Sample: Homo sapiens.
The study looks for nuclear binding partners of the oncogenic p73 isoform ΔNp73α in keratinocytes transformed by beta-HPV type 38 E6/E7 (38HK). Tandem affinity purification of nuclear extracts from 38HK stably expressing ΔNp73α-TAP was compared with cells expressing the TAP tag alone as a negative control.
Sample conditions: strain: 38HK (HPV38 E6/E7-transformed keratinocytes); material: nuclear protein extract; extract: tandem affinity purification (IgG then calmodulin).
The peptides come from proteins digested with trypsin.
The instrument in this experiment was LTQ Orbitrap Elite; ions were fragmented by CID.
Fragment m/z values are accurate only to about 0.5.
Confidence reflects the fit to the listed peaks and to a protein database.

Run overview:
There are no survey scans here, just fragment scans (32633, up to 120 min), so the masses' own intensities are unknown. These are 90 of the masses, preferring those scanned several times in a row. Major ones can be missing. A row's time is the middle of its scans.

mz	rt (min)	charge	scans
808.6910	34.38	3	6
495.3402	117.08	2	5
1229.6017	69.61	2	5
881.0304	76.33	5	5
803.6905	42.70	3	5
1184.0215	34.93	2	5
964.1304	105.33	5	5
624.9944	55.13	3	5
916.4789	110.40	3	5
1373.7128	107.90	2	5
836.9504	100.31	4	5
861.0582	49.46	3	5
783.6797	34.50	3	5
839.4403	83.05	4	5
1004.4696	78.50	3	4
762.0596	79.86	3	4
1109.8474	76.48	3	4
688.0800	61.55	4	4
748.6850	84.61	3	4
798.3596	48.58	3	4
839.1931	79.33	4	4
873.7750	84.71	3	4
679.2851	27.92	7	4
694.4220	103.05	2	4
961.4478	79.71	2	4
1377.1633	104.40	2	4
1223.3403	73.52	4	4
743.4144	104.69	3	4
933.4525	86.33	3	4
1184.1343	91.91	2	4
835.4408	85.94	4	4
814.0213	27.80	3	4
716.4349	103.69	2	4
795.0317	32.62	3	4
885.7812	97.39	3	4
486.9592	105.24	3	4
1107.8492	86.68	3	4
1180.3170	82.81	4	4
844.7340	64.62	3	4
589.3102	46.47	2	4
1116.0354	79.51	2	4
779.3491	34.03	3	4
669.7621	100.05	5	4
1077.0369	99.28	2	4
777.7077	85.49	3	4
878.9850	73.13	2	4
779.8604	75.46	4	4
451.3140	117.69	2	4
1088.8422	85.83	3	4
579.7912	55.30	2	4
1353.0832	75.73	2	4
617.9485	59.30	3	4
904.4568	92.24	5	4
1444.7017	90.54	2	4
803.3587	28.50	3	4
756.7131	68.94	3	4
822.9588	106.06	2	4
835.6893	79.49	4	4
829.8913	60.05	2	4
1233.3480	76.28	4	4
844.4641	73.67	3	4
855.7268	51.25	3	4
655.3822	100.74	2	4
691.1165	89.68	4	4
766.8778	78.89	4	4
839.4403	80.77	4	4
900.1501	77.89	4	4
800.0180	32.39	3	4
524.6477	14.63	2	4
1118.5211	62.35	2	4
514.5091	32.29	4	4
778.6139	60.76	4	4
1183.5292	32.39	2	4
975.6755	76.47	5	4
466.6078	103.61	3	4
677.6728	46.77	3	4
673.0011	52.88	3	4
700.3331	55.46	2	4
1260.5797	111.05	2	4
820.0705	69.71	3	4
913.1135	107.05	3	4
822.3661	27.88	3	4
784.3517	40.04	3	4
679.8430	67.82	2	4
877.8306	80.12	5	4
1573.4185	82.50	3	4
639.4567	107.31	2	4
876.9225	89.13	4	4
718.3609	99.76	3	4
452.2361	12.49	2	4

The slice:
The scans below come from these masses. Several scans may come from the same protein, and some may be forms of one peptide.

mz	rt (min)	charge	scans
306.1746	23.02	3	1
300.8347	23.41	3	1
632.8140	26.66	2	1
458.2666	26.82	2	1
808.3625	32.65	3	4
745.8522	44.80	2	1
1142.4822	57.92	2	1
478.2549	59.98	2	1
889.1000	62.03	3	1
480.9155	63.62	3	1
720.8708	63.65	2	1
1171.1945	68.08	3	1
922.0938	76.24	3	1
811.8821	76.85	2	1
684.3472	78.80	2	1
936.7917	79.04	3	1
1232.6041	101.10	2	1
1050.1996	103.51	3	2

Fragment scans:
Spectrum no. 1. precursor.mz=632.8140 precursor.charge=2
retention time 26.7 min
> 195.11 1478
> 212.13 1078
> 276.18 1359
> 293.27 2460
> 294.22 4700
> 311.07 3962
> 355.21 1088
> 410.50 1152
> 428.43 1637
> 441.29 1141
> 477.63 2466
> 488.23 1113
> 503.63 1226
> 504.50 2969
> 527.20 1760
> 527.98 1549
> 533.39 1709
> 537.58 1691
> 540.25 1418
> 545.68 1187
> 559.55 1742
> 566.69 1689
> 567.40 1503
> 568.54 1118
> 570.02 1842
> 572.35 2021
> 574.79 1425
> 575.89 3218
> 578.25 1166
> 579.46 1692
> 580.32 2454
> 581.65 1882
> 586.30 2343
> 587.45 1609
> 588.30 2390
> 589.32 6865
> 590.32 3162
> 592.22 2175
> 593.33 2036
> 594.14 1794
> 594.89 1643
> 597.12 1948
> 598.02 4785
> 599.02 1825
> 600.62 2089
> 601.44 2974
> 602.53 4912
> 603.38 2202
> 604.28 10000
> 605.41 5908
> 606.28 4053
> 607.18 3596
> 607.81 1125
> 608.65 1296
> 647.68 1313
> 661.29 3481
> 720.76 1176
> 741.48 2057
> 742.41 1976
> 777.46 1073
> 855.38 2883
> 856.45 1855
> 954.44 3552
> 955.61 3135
Likeliest peptide: NPVVNHPC(cam)ATR
Confidence in the match: high
What each peak is: y5 = 604.28, b3 = 311.07, y8 = 954.44, b6 = 661.29, y10++ = 575.89, y7 = 855.38, y5-H2O = 586.30, y7 iso1 = 856.45, y7++ = 428.43, b2-NH3 = 195.11, y2 = 276.18, b2 = 212.13

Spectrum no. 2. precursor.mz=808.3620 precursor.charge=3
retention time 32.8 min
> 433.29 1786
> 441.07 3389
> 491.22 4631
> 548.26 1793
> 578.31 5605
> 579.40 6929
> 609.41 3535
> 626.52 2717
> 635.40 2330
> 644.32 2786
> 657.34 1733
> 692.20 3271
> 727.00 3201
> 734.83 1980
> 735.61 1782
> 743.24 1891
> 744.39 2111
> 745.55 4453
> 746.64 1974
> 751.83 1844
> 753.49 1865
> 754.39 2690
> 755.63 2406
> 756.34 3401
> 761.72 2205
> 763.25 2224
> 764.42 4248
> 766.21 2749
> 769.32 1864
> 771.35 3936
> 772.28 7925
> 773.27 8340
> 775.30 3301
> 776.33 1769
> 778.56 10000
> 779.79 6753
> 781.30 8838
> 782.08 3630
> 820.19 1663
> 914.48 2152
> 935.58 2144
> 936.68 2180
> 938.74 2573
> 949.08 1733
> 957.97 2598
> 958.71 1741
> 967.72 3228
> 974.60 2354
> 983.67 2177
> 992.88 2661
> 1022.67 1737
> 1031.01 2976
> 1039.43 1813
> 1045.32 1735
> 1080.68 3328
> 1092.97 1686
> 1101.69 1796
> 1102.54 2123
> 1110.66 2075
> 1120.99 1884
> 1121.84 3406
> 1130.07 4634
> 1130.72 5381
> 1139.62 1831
Likeliest peptide: (cam)-APNTPASGANGDGSM(ox)SQTQSGSTVK
Confidence in the match: low
What each peak is: y6 = 578.31, b24-H2O++ = 1130.07, y5 = 491.22, b6 = 609.41, b4 = 441.07, b19-H2O++ = 914.48, y9 = 935.58, y15++ = 743.24, b8 = 753.49, y10 = 1022.67, y13++ = 657.34

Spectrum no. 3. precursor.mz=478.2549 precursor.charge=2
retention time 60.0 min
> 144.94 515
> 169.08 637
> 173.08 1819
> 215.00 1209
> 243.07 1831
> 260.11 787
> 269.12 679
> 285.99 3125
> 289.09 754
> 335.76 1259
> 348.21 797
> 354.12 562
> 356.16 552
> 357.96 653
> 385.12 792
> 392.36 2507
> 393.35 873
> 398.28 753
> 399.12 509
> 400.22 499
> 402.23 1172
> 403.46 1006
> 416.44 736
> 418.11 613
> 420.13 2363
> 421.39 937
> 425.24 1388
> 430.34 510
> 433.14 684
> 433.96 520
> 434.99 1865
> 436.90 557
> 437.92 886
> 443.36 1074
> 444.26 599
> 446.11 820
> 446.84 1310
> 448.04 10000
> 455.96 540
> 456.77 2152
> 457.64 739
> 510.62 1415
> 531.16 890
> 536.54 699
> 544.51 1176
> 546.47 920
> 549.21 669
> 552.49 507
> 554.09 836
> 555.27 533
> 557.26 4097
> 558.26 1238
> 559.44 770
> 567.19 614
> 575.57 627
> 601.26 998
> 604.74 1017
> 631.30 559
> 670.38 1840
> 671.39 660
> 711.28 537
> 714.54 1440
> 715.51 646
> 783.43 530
Likeliest peptide: (carb)-EILHC(cam)LK
Confidence in the match: fairly high
What each peak is: y4 = 557.26, b2 = 285.99, y6++ = 392.36, y3 = 420.13, y5 = 670.38, b1 = 173.08, y5++ = 335.76, y4 iso1 = 558.26, y3-H2O = 402.23, y2 = 260.11, y5 iso1 = 671.39, y6 = 783.43, a1 = 144.94

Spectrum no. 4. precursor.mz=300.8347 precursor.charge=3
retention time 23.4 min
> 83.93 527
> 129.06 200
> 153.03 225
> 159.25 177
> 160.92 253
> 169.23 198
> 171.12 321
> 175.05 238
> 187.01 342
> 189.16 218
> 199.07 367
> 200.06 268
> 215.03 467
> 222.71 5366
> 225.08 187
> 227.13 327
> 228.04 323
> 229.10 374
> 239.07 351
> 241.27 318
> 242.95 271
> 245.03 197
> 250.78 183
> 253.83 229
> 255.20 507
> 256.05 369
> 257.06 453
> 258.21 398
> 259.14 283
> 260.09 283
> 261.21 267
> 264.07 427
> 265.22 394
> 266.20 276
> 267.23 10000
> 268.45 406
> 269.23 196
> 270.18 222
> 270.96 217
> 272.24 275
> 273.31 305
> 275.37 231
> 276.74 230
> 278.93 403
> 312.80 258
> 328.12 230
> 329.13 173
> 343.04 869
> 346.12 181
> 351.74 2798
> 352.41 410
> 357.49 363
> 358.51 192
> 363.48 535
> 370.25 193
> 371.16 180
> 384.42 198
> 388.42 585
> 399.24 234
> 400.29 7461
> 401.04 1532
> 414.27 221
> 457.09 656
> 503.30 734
Likeliest peptide: TPSNLAAAR
Confidence in the match: medium
Lower-ranked matches: C(cam)GKPKGPR via the M+1 peak (very low)
The evidence is split between these peptides.
What each peak is under the best match: b4 or y8++ = 400.29, y7++ = 351.74, y7-H2O++ = 343.04

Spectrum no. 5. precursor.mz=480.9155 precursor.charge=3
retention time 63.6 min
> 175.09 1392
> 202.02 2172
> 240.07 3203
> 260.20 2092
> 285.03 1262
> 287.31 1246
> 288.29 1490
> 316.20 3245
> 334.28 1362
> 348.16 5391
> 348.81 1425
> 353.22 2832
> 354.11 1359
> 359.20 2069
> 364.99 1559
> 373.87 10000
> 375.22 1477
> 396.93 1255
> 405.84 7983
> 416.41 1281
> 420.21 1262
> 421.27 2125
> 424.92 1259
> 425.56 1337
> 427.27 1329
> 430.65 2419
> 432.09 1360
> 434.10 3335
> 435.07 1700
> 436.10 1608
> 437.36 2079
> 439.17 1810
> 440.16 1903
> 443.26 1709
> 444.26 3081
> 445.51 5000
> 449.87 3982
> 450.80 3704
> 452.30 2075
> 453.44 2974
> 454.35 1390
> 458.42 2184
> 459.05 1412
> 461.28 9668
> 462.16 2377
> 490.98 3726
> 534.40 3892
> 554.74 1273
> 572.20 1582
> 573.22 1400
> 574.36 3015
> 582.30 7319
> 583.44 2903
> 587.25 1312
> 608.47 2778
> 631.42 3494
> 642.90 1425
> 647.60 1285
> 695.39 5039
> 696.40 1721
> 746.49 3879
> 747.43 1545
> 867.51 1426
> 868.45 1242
Likeliest peptide: DHSEILDGISNIK
Confidence in the match: high
What each peak is: y7++ = 373.87, y4 = 461.28, b7++ = 405.84, b5 = 582.30, b6++ = 348.16, b6 = 695.39, b10++ = 534.40, y7 = 746.49, b9++ = 490.98, y6 = 631.42, b8++ = 434.10, y6++ = 316.20, y5 = 574.36, b5 iso1 = 583.44, y4 iso1 = 462.16, y2 = 260.20, b6 iso1 = 696.40, y4-H2O = 443.26, y7 iso1 = 747.43, b8 = 867.51

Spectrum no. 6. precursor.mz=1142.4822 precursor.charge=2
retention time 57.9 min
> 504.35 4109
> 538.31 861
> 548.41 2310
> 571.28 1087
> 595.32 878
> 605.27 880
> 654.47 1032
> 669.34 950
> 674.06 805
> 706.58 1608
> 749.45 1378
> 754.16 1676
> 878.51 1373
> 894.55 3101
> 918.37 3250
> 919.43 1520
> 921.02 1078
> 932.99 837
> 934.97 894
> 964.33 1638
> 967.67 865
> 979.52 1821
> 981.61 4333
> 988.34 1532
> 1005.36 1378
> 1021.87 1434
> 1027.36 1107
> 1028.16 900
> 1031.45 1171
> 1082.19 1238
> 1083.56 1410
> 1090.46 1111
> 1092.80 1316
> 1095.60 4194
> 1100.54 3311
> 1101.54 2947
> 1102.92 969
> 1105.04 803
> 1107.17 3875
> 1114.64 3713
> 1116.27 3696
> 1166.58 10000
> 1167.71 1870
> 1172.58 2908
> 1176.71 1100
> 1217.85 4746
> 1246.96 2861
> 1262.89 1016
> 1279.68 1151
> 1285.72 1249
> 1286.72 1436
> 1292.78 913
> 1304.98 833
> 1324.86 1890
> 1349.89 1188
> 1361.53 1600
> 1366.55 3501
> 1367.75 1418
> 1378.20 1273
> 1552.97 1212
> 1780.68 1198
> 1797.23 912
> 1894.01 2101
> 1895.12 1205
Likeliest peptide: DEDEENDASLANSSTTTLEDK
Confidence in the match: high
What each peak is: y11 = 1166.58, y9 = 981.61, y10 = 1095.60, y4 = 504.35, y13 = 1366.55, b10-H2O = 1100.54, b8 = 918.37, y8 = 894.55, b11-NH3 = 1172.58, y10++ = 548.41, b18 = 1894.01, y11 iso1 = 1167.71, y6 = 706.58, b9-NH3 = 988.34, b8 iso1 = 919.43, y13 iso1 = 1367.75, b9 = 1005.36, b18 iso1 = 1895.12, b17 = 1780.68, y12 = 1279.68, a10 = 1090.46, y5 = 605.27

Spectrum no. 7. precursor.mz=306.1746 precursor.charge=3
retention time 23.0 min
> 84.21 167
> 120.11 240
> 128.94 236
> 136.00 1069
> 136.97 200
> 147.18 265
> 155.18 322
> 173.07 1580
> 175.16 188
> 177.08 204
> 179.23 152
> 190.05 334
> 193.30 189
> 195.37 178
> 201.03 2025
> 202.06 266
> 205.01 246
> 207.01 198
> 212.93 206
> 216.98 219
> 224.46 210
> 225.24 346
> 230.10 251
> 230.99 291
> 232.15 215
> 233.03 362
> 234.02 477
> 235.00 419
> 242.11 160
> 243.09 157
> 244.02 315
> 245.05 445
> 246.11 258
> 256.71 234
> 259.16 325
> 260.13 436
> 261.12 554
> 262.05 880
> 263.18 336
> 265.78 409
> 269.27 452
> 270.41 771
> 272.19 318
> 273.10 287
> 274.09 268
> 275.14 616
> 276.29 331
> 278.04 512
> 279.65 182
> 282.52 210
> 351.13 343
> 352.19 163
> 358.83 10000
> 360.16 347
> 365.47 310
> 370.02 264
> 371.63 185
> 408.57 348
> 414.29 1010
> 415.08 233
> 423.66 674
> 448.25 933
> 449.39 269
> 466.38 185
Likeliest peptide: SLLTTEPR
Confidence in the match: very low
What each peak is: y6++ = 358.83, b2 = 201.03, a2 = 173.07, y2 = 272.19

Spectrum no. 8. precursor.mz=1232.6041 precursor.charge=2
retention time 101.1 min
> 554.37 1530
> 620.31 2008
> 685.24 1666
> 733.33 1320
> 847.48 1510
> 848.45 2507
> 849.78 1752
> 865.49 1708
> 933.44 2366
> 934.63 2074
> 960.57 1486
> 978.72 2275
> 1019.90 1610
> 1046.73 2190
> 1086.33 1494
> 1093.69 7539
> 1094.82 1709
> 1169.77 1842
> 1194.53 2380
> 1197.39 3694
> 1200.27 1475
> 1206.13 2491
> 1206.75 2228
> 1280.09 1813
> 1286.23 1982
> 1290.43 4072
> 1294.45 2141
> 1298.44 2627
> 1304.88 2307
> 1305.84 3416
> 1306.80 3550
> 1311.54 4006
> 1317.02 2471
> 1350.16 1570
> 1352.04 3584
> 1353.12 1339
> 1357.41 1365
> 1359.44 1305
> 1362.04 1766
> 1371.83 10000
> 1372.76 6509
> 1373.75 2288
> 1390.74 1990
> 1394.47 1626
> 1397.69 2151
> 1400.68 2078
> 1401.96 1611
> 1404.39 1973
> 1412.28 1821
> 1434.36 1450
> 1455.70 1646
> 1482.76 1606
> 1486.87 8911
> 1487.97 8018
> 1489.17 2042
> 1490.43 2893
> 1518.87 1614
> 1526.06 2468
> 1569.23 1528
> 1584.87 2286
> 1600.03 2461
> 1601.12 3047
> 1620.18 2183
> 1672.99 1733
Likeliest peptide: QILSEMYIDPDLLAELSEEQK
Confidence in the match: fairly high
What each peak is: y12 = 1371.83, y13 = 1486.87, y13 iso1 = 1487.97, b9 = 1093.69, y12 iso1 = 1372.76, b11 = 1305.84, y14 iso1 = 1601.12, b7-NH3 = 848.45, y14 = 1600.03, y8 = 933.44, b14-H2O = 1584.87, b8 = 978.72, y9 = 1046.73, b12-H2O = 1400.68, y5 = 620.31, b9 iso1 = 1094.82, b7 = 865.49, b5-NH3 = 554.37, b7-H2O = 847.48, b8-H2O = 960.57, y6 = 733.33

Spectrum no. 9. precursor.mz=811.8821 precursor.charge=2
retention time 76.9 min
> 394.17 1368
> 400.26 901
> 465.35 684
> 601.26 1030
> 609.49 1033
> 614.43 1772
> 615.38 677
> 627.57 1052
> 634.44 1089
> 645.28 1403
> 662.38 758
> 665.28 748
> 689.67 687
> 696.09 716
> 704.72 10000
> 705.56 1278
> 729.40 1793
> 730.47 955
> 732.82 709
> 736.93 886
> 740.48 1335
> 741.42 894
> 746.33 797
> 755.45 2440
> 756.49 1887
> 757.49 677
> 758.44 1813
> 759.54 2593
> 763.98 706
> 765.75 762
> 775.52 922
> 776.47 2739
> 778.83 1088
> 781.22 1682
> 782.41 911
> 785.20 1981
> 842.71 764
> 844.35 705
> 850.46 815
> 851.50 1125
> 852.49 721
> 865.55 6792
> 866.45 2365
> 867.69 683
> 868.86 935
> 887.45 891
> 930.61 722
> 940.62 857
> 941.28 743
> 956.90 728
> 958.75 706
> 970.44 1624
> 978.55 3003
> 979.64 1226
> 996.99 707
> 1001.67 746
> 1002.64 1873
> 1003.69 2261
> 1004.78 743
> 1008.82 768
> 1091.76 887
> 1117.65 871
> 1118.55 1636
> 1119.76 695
Likeliest peptide: EDVSTLIGDDLASC(cam)K
Confidence in the match: high
What each peak is: y8 = 865.55, y9 = 978.55, y8 iso1 = 866.45, b7 = 758.44, b6 = 645.28, y3 = 394.17, b7-H2O = 740.48, y9 iso1 = 979.64, y10 = 1091.76, b9 = 930.61, y4 = 465.35

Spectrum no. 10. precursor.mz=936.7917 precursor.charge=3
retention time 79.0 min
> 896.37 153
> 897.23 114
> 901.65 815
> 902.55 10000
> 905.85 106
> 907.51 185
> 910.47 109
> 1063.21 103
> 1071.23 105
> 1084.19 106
Likeliest peptide: (pyro)-QLRSSKFSVESAALVAFSTSSYSC(cam)GR
Confidence in the match: low
What each peak is: b17++ = 902.55

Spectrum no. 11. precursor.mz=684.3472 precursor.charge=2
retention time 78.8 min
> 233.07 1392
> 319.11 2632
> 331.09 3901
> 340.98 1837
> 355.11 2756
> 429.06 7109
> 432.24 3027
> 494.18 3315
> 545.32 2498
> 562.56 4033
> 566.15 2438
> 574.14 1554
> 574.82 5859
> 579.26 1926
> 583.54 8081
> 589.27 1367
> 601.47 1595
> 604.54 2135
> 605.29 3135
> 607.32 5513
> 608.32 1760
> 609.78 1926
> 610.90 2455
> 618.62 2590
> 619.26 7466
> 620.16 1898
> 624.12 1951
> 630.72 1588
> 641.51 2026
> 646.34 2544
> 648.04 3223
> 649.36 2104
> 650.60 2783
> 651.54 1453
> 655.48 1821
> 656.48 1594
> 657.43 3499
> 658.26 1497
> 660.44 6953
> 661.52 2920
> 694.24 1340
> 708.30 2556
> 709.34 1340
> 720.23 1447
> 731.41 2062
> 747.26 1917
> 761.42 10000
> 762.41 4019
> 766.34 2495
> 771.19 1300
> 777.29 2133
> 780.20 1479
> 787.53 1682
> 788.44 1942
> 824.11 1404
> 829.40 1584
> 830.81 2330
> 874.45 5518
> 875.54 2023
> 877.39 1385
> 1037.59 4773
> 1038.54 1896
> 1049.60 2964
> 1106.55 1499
Likeliest peptide: MAQYLTDILGDK
Confidence in the match: high
What each peak is: y7 = 761.42, y10++ = 583.54, y11++ = 619.26, y6 = 660.44, y8 = 874.45, b5 = 607.32, y9 = 1037.59, y7 iso1 = 762.41, b3 = 331.09, b4 = 494.18, y4 = 432.24, b9 = 1049.60, y6 iso1 = 661.52, y3 = 319.11, b6 = 708.30, y5 = 545.32, y8 iso1 = 875.54, a5 = 579.26, y9 iso1 = 1038.54, b5 iso1 = 608.32, b10 = 1106.55, b5-H2O = 589.27, b6 iso1 = 709.34

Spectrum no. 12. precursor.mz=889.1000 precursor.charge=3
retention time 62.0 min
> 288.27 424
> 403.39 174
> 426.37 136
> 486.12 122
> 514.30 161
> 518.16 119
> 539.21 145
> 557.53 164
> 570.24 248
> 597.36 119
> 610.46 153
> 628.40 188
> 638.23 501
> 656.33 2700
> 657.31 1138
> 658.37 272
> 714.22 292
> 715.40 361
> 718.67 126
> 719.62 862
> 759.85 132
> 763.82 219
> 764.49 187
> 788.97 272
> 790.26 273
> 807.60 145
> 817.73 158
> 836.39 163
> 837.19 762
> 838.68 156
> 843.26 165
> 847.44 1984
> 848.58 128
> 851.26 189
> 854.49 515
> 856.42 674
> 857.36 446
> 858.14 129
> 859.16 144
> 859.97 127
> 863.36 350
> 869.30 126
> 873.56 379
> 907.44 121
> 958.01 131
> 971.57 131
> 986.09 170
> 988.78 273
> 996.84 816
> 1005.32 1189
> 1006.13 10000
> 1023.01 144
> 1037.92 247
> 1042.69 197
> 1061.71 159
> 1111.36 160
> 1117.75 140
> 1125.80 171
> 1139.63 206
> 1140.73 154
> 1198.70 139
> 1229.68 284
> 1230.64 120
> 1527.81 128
Likeliest peptide: GVADDVVPPGPGPAPEAPAQEGPGSGSPR
Confidence in the match: fairly high
What each peak is: b7 = 656.33, b19++ = 847.44, b22++ or y22++ = 1005.32, b7-H2O = 638.23, y8 = 714.22, b14 = 1229.68, y12++ = 570.24, b17++ = 763.82, y12 = 1139.63, y12 iso1 = 1140.73, b14 iso1 = 1230.64

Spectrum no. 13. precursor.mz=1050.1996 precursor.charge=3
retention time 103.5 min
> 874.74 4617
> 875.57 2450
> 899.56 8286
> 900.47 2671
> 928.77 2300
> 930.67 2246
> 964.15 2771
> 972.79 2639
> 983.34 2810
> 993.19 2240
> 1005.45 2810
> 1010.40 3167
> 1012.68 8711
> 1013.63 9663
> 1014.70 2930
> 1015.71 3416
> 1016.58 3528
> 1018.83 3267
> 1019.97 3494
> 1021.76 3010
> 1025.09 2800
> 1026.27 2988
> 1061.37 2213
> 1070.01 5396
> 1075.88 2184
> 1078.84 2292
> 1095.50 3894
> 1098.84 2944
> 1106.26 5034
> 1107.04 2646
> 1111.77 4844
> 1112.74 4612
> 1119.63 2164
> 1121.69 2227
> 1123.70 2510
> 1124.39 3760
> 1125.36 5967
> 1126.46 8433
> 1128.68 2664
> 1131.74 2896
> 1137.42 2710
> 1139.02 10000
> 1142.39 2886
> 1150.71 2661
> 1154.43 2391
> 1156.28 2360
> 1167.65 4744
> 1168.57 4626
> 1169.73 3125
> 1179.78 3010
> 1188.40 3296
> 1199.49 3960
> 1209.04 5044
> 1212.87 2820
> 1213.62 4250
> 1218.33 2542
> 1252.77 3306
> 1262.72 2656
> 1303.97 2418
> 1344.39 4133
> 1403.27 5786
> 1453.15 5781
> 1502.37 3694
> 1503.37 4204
Likeliest peptide: DAFLEQAVSYQQFVDNPAIIDDPNLVVK
Confidence in the match: low
What each peak is: y9 = 1012.68, y8 = 899.56, b11 = 1252.77, y8 iso1 = 900.47, b16++ = 928.77

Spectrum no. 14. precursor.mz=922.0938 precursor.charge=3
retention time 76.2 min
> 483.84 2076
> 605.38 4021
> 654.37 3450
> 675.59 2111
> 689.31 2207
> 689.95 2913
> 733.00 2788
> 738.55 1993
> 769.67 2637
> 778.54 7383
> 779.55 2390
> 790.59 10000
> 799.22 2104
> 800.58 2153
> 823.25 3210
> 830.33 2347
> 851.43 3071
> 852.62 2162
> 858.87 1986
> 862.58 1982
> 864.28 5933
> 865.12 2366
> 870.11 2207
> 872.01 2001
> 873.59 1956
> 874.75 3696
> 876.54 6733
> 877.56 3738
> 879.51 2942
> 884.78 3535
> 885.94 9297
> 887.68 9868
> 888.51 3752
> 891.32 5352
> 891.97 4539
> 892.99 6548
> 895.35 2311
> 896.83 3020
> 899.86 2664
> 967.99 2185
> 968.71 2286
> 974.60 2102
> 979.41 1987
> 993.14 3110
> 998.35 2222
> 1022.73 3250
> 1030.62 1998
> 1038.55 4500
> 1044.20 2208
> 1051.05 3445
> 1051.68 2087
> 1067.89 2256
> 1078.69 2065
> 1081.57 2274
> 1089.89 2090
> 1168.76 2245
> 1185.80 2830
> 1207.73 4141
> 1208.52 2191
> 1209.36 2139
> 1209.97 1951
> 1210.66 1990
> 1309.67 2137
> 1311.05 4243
Likeliest peptide: RSHELDIDENPASDFDDSGSLLGFK
Confidence in the match: high
What each peak is: b14++ = 790.59, y15++ = 778.54, b15++ = 864.28, y10 = 1038.55, b22++ = 1207.73, b10++ or b5-H2O = 605.38, b19++ = 1051.05, b18++ = 1022.73, b7 = 851.43, y11 = 1185.80, b13++ = 733.00, y17++ = 899.86, b12++ = 689.31, b7 iso1 = 852.62, b24++ = 1309.67, b8++ = 483.84, b6 = 738.55, b17++ = 979.41, b24+++ = 873.59

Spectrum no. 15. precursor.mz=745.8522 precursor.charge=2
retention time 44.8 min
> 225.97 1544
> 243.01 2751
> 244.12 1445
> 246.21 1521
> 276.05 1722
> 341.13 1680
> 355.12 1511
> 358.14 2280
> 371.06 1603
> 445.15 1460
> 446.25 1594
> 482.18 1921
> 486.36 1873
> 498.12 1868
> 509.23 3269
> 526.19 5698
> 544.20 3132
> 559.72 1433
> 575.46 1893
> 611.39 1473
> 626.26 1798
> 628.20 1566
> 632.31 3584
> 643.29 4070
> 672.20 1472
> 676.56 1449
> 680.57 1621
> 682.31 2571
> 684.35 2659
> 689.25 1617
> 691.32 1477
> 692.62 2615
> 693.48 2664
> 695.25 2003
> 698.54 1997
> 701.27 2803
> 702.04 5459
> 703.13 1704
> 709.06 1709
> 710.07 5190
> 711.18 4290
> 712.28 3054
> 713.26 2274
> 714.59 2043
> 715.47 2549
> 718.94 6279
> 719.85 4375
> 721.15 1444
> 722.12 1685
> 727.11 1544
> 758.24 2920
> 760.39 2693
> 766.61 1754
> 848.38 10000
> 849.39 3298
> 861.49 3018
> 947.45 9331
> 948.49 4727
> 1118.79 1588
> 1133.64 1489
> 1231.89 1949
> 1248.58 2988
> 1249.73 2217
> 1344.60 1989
Likeliest peptide: NQDSVVN(deam)GTEAEVK
Confidence in the match: high
What each peak is: y8 = 848.38, y9 = 947.45, b5-H2O = 526.19, y9 iso1 = 948.49, b6 = 643.29, y8 iso1 = 849.39, b5 = 544.20, y12 = 1248.58, b7 = 758.24, b2 = 243.01, b3 = 358.14, y12 iso1 = 1249.73, b13 = 1344.60, b6-NH3 = 626.26, b3-NH3 = 341.13, y4 = 446.25, b2-NH3 = 225.97, y2 = 246.21, y11 = 1133.64, b4 = 445.15

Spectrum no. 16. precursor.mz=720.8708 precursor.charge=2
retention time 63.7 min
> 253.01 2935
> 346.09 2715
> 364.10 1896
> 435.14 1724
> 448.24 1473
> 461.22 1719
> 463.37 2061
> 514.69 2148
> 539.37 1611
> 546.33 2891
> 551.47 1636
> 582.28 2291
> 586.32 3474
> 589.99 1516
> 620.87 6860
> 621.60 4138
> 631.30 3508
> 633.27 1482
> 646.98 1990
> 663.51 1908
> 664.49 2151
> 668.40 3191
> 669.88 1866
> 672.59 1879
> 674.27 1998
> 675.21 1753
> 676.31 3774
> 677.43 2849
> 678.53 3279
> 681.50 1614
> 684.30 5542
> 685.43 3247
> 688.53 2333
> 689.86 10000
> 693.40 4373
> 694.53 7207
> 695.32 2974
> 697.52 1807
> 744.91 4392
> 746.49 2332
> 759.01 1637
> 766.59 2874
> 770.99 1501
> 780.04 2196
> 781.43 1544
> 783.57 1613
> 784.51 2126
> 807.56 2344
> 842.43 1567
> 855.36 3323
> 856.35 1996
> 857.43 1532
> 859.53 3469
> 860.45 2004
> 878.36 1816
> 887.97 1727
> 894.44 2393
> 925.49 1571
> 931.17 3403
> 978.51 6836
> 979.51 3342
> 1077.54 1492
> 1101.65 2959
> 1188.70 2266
The same neutral mass as scan 5, in a different charge state and at about the same time. The peaks in common include that scan's b5, y4, y6 and y7.
Likeliest peptide: DHSEILDGISNIK
Confidence in the match: high
What each peak is: y6 = 631.30, y8 = 859.53, y10 = 1101.65, b2 = 253.01, y7 = 746.49, b5 = 582.28, y11 = 1188.70, y8 iso1 = 860.45, y12++ = 663.51, y4 = 461.22, y10++ = 551.47, y8-NH3 = 842.43

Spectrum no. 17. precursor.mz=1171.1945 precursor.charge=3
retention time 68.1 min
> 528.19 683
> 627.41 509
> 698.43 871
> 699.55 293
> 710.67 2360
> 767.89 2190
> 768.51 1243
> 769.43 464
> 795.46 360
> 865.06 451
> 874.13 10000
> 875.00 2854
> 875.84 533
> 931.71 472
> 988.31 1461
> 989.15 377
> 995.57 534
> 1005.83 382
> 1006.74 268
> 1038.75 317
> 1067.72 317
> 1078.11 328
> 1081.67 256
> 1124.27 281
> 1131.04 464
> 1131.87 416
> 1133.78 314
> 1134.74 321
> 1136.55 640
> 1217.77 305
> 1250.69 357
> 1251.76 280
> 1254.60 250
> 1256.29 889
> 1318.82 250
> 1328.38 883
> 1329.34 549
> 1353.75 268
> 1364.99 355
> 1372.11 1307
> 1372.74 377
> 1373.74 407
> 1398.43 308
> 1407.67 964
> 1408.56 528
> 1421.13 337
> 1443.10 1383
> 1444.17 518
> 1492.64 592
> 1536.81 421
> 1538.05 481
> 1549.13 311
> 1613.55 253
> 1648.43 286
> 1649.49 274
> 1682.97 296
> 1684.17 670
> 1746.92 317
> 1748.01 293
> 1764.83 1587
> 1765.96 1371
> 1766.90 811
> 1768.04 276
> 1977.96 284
Likeliest peptide: (carb)-AGVEEVAASGSHLNGDLDPDDREEGAASTAEEAAK
Confidence in the match: very low
What each peak is: y17++ = 874.13, y14++ or y21-H2O+++ = 710.67, y15++ = 767.89, y19++ = 988.31, y29++ = 1443.10, y24++ = 1256.29, y26++ = 1328.38, y22++ = 1131.04, y17 = 1746.92, y17 iso1 = 1748.01, b20 = 1977.96, b27++ = 1353.75

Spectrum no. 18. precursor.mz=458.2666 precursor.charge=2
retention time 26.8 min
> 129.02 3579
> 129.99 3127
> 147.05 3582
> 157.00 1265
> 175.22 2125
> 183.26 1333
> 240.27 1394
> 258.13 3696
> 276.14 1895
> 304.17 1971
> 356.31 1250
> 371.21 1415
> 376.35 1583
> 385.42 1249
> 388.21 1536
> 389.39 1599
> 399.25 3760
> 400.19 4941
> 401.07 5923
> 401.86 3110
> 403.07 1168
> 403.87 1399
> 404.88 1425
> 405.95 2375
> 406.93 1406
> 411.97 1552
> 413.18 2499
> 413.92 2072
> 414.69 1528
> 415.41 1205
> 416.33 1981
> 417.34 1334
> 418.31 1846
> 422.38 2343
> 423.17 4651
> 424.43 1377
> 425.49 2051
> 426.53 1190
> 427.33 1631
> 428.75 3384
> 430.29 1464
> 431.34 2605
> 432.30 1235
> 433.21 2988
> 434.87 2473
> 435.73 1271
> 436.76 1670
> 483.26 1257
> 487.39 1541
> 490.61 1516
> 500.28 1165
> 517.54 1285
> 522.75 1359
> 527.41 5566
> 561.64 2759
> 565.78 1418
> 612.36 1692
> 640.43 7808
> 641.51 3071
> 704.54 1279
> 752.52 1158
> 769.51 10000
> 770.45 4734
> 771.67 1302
Likeliest peptide: RLEQLEK
Confidence in the match: low
What each peak is: b6 = 769.51, b5 = 640.43, b4 = 527.41, b6 iso1 = 770.45, b3 = 399.25, y1 = 147.05, a1 or y1-H2O = 129.02, b5 iso1 = 641.51, y2 = 276.14, y3 = 389.39, y4-NH3 = 500.28

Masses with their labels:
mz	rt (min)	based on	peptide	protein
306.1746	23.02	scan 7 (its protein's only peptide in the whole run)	SLLTTEPR (only a guess)	GTDC1, if the peptide is right (rests on one peptide)
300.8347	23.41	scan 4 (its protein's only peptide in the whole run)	TPSNLAAAR (uncertain)	PBRM1, if the peptide is right (rests on one peptide)
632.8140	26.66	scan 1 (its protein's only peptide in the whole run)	NPVVNHPC(cam)ATR	DIAPH2 (rests on one peptide)
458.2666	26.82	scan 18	RLEQLEK (uncertain)	-
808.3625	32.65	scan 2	(cam)-APNTPASGANGDGSM(ox)SQTQSGSTVK (only a guess)	Protease 1 (P15636) of Achromobacter lyticus, a contaminant, if the peptide is right
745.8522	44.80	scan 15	NQDSVVN(deam)GTEAEVK	STRN
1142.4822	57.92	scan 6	DEDEENDASLANSSTTTLEDK	PRRC2B
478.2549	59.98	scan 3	(carb)-EILHC(cam)LK	NSUN2
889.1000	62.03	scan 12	GVADDVVPPGPGPAPEAPAQEGPGSGSPR	PLCH2
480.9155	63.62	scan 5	DHSEILDGISNIK	TGS1
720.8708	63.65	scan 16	DHSEILDGISNIK	TGS1
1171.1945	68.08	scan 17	(carb)-AGVEEVAASGSHLNGDLDPDDREEGAASTAEEAAK (only a guess)	METAP2, if the peptide is right
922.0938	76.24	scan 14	RSHELDIDENPASDFDDSGSLLGFK	TGS1
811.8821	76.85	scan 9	EDVSTLIGDDLASC(cam)K	THUMPD3
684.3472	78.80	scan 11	MAQYLTDILGDK	PLCH2
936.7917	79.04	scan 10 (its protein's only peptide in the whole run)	(pyro)-QLRSSKFSVESAALVAFSTSSYSC(cam)GR (uncertain)	MGME1, if the peptide is right (rests on one peptide)
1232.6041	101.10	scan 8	QILSEMYIDPDLLAELSEEQK	SH2D4A
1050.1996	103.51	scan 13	DAFLEQAVSYQQFVDNPAIIDDPNLVVK (uncertain)	LPIN1, if the peptide is right

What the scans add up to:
- Scans 5, 14 and 16: 2 peptides of Trimethylguanosine synthase (TGS1, Q96RS0). These scans cover residues 313-325 and 426-450 of its 853 residues.
- Scans 11 and 12: 2 peptides of 1-phosphatidylinositol 4,5-bisphosphate phosphodiesterase eta-2 (PLCH2, O75038). These scans cover residues 431-442 and 958-986 of its 1416 residues.